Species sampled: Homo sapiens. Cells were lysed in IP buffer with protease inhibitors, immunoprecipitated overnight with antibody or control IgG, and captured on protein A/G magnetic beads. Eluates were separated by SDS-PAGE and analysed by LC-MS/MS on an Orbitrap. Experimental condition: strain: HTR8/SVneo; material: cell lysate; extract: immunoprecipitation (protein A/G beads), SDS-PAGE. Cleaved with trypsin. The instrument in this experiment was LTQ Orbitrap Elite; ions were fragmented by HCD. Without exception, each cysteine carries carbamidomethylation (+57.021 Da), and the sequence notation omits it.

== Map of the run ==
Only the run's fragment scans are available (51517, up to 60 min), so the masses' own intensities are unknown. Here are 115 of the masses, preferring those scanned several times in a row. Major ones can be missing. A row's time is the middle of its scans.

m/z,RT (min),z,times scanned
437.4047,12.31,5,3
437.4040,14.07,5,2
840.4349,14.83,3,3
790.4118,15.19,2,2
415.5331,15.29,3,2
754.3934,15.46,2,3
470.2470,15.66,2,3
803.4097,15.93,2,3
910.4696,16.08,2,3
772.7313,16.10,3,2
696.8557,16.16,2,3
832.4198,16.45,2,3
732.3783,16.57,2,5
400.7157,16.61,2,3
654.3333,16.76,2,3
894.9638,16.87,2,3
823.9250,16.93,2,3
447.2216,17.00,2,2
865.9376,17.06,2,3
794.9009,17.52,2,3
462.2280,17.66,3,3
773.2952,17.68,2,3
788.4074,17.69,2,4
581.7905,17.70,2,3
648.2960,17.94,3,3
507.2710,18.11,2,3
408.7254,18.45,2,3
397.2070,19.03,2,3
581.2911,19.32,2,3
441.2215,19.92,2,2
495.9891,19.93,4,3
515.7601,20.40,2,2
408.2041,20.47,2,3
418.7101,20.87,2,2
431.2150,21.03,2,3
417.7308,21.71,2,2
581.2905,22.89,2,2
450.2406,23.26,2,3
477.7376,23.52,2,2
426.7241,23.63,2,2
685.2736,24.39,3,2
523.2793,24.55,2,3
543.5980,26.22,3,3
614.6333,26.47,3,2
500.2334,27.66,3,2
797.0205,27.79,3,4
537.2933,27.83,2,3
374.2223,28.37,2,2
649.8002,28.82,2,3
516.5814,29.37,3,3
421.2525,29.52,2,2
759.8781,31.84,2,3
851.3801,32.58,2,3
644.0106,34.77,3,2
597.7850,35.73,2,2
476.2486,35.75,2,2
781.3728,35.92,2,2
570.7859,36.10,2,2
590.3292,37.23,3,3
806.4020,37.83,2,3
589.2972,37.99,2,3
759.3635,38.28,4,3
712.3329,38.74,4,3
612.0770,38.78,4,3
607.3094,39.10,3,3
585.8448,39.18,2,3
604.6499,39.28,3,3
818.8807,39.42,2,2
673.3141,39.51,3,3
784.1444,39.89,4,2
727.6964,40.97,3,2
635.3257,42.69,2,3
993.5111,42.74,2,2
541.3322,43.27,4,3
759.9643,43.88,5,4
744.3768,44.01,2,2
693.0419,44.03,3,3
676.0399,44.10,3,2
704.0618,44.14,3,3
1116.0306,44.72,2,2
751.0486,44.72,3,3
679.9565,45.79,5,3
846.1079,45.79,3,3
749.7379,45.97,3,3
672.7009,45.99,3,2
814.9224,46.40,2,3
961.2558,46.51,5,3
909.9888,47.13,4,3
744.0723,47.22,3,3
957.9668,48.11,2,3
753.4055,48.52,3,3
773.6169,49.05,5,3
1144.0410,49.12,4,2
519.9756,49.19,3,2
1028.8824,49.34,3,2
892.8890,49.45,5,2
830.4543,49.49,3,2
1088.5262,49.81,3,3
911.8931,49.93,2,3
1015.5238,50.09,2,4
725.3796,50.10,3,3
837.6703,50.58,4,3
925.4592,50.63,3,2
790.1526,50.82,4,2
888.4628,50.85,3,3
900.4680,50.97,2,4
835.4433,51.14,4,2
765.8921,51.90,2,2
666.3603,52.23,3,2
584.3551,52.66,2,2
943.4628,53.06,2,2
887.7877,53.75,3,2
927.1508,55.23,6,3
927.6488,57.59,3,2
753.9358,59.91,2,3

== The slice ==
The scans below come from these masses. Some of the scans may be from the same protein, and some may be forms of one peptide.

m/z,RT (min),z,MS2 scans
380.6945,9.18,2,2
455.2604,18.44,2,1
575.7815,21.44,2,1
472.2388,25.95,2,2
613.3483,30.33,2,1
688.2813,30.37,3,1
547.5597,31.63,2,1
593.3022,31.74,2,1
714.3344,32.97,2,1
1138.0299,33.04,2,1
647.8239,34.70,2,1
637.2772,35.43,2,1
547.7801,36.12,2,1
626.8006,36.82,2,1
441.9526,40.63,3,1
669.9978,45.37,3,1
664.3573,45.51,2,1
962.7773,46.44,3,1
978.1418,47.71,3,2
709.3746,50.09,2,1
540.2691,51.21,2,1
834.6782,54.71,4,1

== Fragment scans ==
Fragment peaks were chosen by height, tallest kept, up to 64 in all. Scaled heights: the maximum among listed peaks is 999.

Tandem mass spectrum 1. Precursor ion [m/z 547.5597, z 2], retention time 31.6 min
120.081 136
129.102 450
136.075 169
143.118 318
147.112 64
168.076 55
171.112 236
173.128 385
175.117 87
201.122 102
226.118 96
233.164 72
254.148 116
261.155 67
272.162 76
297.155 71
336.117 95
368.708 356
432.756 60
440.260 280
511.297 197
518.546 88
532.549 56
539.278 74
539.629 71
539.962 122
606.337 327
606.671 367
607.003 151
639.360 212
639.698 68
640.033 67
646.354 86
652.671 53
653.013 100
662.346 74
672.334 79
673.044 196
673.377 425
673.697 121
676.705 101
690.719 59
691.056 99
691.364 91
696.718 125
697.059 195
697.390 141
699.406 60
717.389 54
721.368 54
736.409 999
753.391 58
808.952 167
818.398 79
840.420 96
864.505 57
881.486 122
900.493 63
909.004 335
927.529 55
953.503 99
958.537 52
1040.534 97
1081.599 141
Candidates: no confident match

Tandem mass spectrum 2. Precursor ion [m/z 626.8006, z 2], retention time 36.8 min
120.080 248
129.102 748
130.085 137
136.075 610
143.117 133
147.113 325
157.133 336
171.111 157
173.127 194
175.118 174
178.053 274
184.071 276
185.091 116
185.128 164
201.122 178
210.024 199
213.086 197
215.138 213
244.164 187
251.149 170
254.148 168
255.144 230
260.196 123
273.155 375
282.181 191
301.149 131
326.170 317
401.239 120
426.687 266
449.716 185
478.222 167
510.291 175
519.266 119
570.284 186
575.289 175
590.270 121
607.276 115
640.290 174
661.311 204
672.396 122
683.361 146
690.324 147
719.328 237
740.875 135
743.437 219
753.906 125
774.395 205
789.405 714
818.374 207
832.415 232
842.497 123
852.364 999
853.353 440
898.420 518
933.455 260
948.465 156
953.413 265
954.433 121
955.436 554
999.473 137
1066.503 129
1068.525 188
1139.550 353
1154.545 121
Candidates:
#1 VSLTPDFSACR (confidence 0.75)
Peak identities: 175.118 is y1 +R; 640.290 is y5; 852.364 is y7 +PD; 426.687 is y7++; 953.413 is y8 +T; 1066.503 is y9 +L; 401.239 is b4; 282.181 is b3-H2O; 120.080 is F immonium

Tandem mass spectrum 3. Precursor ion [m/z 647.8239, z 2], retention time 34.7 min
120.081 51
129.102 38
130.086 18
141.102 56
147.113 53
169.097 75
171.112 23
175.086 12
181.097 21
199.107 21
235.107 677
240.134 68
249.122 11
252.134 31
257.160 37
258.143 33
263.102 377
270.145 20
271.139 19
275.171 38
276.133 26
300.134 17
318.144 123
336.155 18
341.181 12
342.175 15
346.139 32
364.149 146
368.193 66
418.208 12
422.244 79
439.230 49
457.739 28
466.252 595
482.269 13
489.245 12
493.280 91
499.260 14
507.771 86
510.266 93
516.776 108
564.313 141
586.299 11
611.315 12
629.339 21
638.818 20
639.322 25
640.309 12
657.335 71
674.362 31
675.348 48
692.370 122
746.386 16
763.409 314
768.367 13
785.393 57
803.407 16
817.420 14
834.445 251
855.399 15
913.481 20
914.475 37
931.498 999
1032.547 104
Candidates:
#1 FDTPQLTKGCK (confidence 0.75)
Peak identities: 147.113 is y1 +K; 834.445 is y7; 1032.547 is y9 +TP; 516.776 is y9++; 263.102 is b2 +FD; 364.149 is b3 +T; 931.498 is b8; 466.252 is b8++; 129.102 is y1-H2O; 130.086 is y1-NH3; 817.420 is y7-NH3; 507.771 is y9-H2O++; 346.139 is b3-H2O; 785.393 is b7-H2O; 913.481 is b8-H2O; 457.739 is b8-NH3++; 235.107 is a2; 336.155 is a3; 638.818 is precursor-H2O++; 639.322 is precursor-NH3++; 171.112 is int. TP-CO; 181.097 is int. TP-H2O; 199.107 is int. TP; 120.081 is F immonium

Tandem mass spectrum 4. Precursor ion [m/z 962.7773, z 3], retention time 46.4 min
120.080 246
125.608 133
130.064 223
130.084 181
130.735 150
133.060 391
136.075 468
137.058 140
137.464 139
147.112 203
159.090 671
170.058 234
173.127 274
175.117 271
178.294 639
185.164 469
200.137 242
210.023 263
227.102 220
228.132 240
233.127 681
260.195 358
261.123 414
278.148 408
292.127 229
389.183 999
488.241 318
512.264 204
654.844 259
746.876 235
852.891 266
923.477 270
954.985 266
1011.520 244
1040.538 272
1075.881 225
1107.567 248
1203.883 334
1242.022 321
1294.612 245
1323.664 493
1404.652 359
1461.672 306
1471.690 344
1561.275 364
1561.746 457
Candidates: no confident match

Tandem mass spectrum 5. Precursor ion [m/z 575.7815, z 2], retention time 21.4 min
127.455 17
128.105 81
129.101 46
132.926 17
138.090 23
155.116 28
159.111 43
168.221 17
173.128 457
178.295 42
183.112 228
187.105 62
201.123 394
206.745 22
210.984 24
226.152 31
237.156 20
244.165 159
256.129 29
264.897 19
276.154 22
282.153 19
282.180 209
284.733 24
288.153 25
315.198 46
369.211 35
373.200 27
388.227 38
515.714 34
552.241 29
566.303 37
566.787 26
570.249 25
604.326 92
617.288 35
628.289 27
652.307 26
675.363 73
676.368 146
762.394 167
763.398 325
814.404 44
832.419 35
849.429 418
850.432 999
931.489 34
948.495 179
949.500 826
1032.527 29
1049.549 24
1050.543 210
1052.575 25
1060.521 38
Candidates: no confident match

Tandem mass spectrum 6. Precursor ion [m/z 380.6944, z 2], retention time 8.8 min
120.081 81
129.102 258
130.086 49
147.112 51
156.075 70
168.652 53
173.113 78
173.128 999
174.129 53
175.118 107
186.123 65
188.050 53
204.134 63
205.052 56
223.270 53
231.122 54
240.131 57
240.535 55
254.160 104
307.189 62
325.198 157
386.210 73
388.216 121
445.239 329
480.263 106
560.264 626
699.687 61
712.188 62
Candidates:
#1 TVDGPSGK (confidence 0.99)
Peak identities: 147.112 is y1 +K; 204.134 is y2 +G; 388.216 is y4 +PS; 445.239 is y5 +G; 560.264 is y6 +D; 129.102 is y1-H2O; 130.086 is y1-NH3; 186.123 is y2-H2O; 173.128 is a2

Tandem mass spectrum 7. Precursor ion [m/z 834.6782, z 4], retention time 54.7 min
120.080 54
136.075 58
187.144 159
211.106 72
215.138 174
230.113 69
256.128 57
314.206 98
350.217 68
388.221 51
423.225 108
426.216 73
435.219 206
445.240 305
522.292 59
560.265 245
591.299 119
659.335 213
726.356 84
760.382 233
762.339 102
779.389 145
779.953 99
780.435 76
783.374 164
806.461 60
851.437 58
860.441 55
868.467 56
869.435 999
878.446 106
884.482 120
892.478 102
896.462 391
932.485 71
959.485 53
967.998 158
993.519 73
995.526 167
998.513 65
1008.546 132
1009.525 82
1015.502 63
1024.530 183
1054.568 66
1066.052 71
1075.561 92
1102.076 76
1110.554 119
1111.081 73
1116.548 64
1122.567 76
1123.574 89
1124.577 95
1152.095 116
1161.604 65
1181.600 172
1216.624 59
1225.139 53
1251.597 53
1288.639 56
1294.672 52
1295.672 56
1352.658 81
Candidates:
#1 VIHDNFGIVEGLM[Oxidation]TTVHAITATQ[Ammonia-loss]KTVDGPSGK (confidence 0.30)
Peak identities: 388.221 is y4; 445.240 is y5 +G; 560.265 is y6 +D; 659.335 is y7 +V; 760.382 is y8 +T; 350.217 is b3 +VIH; 726.356 is b6 +DNF; 783.374 is b7 +G; 896.462 is b8 +I; 995.526 is b9 +V; 1124.577 is b10 +E; 1181.600 is b11 +G; 591.299 is b11++; 1294.672 is b12 +L; 878.446 is b8-H2O; 868.467 is a8; 120.080 is F immonium; 1295.672 is b12 isotope

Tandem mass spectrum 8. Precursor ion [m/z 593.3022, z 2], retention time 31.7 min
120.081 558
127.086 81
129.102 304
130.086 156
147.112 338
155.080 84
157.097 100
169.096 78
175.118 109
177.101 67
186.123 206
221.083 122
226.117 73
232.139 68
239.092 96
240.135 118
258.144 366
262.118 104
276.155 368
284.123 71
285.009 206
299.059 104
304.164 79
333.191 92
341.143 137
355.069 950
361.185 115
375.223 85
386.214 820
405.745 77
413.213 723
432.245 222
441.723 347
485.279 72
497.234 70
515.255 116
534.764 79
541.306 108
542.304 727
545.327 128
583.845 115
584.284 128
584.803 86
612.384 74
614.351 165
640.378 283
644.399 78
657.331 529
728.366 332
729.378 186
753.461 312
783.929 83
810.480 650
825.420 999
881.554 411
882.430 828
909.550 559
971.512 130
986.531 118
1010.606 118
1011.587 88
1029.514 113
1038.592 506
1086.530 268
Candidates:
#1 RKAADEGPEGR (confidence 0.98)
Peak identities: 175.118 is y1 +R; 232.139 is y2 +G; 361.185 is y3 +E; 515.255 is y5 +GP; 542.304 is b5; 728.366 is b7 +EG; 825.420 is b8 +P; 413.213 is b8++; 497.234 is b10-H2O++; 284.123 is int. EGP; 341.143 is int. GPEG

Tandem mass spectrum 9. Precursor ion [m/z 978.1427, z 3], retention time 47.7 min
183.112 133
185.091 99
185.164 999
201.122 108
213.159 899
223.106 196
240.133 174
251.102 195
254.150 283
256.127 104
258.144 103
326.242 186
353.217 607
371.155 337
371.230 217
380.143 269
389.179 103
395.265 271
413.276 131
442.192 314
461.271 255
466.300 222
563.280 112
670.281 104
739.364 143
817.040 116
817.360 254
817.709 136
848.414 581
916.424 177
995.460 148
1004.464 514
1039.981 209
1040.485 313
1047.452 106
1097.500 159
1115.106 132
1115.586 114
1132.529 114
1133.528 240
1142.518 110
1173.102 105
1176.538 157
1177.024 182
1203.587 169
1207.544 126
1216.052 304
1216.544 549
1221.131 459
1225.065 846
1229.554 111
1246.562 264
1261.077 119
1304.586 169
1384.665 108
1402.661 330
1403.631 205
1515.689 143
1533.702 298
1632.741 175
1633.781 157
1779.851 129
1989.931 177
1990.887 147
Candidates:
#1 VIISAPSADAPMFVMGVN[Ammonia-loss]H[Oxidation]EKYDNSLK (confidence 0.75)
Peak identities: 461.271 is y4; 739.364 is y6 +YD; 1246.562 is y10; 1402.661 is y12 +GV; 1533.702 is y13 +M; 1632.741 is y14 +V; 1779.851 is y15 +F; 1004.464 is y17++ +PM; 1039.981 is y18++ +A; 1097.500 is y19++ +D; 1176.538 is y21++ +SA; 1225.065 is y22++ +P; 213.159 is b2 +VI; 326.242 is b3 +I; 413.276 is b4 +S; 1132.529 is y9-NH3; 1229.554 is y10-NH3; 1384.665 is y12-H2O; 1515.689 is y13-H2O; 1989.931 is y17-H2O; 1990.887 is y17-NH3; 995.460 is y17-H2O++; 1216.052 is y22-H2O++; 1216.544 is y22-NH3++; 395.265 is b4-H2O; 466.300 is b5-H2O; 185.164 is a2; 183.112 is int. IS-H2O; 185.091 is int. PS; 201.122 is int. IS; 240.133 is int. EK-H2O; 256.127 is int. SAP; 258.144 is int. EK; 371.155 is int. PSAD; 442.192 is int. PSADA; 1040.485 is y18++ isotope

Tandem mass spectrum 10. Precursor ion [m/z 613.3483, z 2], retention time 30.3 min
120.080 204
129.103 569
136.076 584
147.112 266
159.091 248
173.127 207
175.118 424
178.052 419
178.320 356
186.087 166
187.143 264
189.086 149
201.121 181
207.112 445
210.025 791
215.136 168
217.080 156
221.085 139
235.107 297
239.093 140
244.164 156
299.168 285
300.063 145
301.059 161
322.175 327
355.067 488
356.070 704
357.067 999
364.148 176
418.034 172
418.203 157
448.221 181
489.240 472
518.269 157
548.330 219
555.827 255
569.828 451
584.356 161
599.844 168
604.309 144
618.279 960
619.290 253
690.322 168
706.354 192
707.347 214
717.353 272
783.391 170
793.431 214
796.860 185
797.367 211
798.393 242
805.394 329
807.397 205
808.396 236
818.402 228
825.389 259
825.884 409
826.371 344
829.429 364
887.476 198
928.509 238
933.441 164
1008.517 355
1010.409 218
Candidates: unknown

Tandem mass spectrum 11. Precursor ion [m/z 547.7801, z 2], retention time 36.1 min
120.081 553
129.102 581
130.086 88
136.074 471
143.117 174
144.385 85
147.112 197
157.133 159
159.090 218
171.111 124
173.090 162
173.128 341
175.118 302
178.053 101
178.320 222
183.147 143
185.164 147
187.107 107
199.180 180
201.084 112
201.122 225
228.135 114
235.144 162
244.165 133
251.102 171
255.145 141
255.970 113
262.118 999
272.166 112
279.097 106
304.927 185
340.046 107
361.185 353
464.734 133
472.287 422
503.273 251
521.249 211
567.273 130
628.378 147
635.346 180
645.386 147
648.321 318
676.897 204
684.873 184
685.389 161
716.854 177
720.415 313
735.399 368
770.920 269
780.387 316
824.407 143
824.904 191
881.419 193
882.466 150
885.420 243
Candidates: not identified

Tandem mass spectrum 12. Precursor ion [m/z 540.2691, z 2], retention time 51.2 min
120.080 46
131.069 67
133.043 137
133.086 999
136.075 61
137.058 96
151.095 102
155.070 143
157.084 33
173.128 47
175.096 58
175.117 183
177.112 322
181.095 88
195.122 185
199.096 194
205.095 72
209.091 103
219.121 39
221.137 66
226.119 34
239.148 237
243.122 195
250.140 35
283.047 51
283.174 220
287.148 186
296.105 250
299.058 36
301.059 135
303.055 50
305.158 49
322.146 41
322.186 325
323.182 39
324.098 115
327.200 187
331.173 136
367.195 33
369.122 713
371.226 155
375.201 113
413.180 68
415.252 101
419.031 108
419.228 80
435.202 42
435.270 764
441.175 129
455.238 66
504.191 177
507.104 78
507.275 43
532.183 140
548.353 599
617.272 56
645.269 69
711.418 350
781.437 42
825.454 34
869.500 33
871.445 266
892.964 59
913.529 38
Candidates:
#1 [Gln->pyro-Glu]-QPCYILFR (confidence 0.99)
Peak identities: 175.117 is y1 +R; 322.186 is y2 +F; 435.270 is y3 +L; 548.353 is y4 +I; 711.418 is y5 +Y; 871.445 is y6 +C; 209.091 is b2 +[Gln->pyro-Glu]-QP; 369.122 is b3 +C; 532.183 is b4 +Y; 645.269 is b5 +I; 305.158 is y2-NH3; 181.095 is a2; 504.191 is a4; 617.272 is a5; 120.080 is F immonium; 133.043 is C(cam) immonium; 136.075 is Y immonium

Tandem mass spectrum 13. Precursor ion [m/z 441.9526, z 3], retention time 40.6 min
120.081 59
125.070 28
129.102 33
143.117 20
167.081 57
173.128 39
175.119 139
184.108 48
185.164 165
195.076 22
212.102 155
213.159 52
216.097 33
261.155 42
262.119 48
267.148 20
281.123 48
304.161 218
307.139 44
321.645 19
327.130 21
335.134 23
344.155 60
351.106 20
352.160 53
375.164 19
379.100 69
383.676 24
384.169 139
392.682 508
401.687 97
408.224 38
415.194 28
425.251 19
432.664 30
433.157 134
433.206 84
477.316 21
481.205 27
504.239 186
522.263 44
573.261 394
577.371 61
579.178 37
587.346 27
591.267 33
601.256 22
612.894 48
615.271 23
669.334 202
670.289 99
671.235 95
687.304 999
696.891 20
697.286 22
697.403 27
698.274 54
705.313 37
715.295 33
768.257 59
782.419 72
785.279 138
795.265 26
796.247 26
Candidates: not identified

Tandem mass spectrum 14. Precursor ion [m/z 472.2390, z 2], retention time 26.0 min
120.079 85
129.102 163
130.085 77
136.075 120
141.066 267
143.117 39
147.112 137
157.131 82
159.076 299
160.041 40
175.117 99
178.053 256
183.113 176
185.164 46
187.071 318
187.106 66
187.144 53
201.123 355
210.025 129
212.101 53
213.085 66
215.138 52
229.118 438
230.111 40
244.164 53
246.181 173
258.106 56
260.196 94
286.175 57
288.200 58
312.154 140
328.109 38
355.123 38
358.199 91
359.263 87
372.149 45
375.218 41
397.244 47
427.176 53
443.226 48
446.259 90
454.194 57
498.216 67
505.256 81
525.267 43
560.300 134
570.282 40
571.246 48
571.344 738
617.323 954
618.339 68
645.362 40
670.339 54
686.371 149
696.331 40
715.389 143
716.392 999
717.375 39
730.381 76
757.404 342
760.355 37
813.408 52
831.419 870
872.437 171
Candidates:
#1 [Gln->pyro-Glu]-QTDVAAEVK (confidence 0.90)
Peak identities: 147.112 is y1 +K; 246.181 is y2 +V; 375.218 is y3 +E; 446.259 is y4 +A; 213.085 is b2 +[Gln->pyro-Glu]-QT; 328.109 is b3 +D; 427.176 is b4 +V; 498.216 is b5 +A; 129.102 is y1-H2O; 130.085 is y1-NH3; 358.199 is y3-NH3

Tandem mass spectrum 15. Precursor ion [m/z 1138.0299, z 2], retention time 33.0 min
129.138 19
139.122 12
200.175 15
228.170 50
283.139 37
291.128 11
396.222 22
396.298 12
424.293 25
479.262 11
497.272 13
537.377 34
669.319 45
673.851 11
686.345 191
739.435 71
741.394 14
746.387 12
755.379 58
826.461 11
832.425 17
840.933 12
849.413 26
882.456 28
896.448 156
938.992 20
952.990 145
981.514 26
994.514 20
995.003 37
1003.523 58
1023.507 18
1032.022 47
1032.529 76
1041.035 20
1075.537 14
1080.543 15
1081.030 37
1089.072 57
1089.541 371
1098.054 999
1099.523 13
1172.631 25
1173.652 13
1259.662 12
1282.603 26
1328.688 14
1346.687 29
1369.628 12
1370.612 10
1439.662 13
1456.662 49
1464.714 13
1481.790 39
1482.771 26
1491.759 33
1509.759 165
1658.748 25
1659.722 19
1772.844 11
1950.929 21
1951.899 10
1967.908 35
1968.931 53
Candidates: none found

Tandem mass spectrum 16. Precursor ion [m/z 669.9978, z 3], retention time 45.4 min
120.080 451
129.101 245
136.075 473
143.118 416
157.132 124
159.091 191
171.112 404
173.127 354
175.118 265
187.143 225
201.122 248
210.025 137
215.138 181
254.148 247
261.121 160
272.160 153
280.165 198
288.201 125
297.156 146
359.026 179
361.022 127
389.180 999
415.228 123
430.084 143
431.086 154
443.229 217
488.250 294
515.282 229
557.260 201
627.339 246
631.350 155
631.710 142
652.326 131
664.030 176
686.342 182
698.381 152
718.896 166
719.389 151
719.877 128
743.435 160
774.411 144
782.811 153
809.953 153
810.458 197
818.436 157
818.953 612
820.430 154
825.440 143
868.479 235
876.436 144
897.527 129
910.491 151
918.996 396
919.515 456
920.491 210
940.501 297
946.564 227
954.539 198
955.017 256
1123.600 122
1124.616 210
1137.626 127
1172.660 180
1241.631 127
Candidates: no peptide assigned

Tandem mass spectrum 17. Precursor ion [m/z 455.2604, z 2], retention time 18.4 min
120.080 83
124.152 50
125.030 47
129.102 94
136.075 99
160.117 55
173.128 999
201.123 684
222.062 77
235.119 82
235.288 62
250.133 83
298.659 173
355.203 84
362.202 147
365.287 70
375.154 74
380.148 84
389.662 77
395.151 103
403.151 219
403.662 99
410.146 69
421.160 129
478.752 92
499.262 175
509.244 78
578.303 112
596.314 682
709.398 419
Candidates: no reliable match

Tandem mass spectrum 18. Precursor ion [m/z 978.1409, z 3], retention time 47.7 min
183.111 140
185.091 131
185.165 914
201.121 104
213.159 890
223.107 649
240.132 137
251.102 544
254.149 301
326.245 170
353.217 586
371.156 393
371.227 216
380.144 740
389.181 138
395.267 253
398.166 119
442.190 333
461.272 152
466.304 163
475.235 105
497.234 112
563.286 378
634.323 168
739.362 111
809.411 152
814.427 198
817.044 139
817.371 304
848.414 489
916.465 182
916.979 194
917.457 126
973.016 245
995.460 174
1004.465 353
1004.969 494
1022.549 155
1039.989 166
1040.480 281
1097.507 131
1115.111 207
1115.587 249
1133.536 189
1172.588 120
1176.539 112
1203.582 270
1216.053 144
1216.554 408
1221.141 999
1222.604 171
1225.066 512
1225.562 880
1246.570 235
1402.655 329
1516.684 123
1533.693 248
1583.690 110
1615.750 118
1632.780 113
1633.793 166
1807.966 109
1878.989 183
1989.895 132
Candidates:
#1 VIISAPSADAPMFVMGVN[Ammonia-loss]H[Oxidation]EKYDNSLK (confidence 0.35)
Peak identities: 461.272 is y4; 739.362 is y6 +YD; 1246.570 is y10; 1402.655 is y12 +GV; 1533.693 is y13 +M; 1632.780 is y14 +V; 1004.465 is y17++ +PMF; 1039.989 is y18++ +A; 1097.507 is y19++ +D; 1176.539 is y21++ +SA; 1225.066 is y22++ +P; 213.159 is b2 +VI; 326.245 is b3 +I; 1022.549 is b11; 1516.684 is y13-NH3; 1615.750 is y14-NH3; 1989.895 is y17-H2O; 995.460 is y17-H2O++; 1216.053 is y22-H2O++; 1216.554 is y22-NH3++; 395.267 is b4-H2O; 466.304 is b5-H2O; 185.165 is a2; 371.156 is int. PSAD; 442.190 is int. PSADA; 475.235 is int. PMFV; 1004.969 is y17++ isotope; 1225.562 is y22++ isotope; 1633.793 is y14 isotope

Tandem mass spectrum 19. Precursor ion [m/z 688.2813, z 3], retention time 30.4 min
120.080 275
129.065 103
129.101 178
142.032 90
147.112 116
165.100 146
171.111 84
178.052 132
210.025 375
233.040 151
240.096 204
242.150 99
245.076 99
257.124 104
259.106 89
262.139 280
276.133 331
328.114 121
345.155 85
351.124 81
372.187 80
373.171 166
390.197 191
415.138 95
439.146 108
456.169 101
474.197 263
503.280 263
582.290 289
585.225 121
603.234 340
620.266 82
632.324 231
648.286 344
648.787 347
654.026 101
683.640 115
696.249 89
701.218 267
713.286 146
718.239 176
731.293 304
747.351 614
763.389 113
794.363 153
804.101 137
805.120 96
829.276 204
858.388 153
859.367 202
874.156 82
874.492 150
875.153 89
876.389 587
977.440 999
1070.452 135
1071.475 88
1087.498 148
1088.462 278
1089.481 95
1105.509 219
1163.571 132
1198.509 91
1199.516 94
Candidates: unidentified

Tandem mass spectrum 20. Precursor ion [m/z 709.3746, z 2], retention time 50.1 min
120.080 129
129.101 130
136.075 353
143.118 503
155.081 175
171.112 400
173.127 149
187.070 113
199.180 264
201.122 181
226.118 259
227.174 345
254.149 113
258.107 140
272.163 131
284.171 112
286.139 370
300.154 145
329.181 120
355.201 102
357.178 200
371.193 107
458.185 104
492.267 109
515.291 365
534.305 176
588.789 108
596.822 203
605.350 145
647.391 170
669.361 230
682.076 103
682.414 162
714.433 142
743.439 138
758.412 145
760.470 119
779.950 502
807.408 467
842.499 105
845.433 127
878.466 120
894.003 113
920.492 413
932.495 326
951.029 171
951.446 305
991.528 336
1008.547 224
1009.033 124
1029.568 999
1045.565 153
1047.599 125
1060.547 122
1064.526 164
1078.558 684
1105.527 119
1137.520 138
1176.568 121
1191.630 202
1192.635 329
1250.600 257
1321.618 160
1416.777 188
Candidates: unknown

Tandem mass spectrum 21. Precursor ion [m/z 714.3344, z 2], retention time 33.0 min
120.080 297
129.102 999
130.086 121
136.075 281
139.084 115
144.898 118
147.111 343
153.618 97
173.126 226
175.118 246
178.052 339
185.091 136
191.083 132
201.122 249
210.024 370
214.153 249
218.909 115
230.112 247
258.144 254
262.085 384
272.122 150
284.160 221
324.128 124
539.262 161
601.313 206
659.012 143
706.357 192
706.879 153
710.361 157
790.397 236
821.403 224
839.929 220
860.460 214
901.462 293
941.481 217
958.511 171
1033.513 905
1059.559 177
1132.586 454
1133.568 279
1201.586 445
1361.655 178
Candidates: no reliable match

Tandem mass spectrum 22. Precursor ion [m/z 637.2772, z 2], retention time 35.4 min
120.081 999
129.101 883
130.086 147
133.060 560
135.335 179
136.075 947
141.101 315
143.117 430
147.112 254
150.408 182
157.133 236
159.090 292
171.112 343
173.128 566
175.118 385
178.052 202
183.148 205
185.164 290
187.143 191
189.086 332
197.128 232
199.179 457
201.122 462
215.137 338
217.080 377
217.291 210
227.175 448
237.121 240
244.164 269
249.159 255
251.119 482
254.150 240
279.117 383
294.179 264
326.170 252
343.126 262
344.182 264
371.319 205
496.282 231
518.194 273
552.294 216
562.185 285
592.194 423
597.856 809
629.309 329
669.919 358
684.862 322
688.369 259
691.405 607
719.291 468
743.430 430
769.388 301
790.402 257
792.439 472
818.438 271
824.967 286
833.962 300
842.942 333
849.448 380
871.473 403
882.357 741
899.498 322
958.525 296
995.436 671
Candidates:
#1 MFLYADNEDR (confidence 0.70)
Peak identities: 175.118 is y1 +R; 719.291 is y6; 882.357 is y7 +Y; 995.436 is y8 +L; 279.117 is b2 +MF; 251.119 is a2; 120.081 is F immonium; 136.075 is Y immonium

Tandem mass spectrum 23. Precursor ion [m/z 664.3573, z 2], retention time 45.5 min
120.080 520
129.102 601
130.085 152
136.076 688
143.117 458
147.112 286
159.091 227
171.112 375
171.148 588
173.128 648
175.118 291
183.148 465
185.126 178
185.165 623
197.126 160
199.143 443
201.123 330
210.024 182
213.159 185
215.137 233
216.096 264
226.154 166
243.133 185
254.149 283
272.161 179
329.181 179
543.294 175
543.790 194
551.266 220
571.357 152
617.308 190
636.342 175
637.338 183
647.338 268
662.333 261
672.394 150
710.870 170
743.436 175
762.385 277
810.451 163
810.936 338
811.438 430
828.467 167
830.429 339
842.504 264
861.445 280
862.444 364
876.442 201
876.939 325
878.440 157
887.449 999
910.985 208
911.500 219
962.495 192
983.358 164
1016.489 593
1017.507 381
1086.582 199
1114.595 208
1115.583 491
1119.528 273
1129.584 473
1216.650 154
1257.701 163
Candidates:
#1 VVLEGPAPWGFR (confidence 0.85)
Peak identities: 175.118 is y1 +R; 662.333 is y5; 830.429 is y7 +PA; 887.449 is y8 +G; 1016.489 is y9 +E; 1129.584 is y10 +L; 199.143 is b2 +VV; 171.148 is a2; 120.080 is F immonium; 159.091 is W immonium

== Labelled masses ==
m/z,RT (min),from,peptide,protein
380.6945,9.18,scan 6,TVDGPSGK,GAPDH
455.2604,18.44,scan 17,unassigned,-
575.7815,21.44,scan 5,unassigned,-
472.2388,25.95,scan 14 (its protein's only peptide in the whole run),[Gln->pyro-Glu]-QTDVAAEVK,ZNF217 (rests on one peptide)
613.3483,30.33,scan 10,unassigned,-
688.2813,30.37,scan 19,unassigned,-
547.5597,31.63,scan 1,unassigned,-
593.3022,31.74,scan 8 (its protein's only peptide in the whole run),RKAADEGPEGR,FIGNL2 (rests on one peptide)
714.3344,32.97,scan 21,unassigned,-
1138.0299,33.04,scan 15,unassigned,-
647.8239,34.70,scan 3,FDTPQLTKGCK (uncertain),-
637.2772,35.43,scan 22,MFLYADNEDR (uncertain),"VTA1, if the peptide is right"
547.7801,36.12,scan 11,unassigned,-
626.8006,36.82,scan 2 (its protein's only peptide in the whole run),VSLTPDFSACR (uncertain),"RBFA, if the peptide is right (rests on one peptide)"
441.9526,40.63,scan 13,unassigned,-
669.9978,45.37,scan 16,unassigned,-
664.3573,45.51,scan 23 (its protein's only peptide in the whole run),VVLEGPAPWGFR,PDLIM7 (rests on one peptide)
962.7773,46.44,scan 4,unassigned,-
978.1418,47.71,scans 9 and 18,VIISAPSADAPMFVMGVN[Ammonia-loss]H[Oxidation]EKYDNSLK (uncertain),"GAPDH, if the peptide is right"
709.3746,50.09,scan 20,unassigned,-
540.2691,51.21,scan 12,[Gln->pyro-Glu]-QPCYILFR,TWF1
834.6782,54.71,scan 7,VIHDNFGIVEGLM[Oxidation]TTVHAITATQ[Ammonia-loss]KTVDGPSGK (only a guess),"GAPDH, if the peptide is right"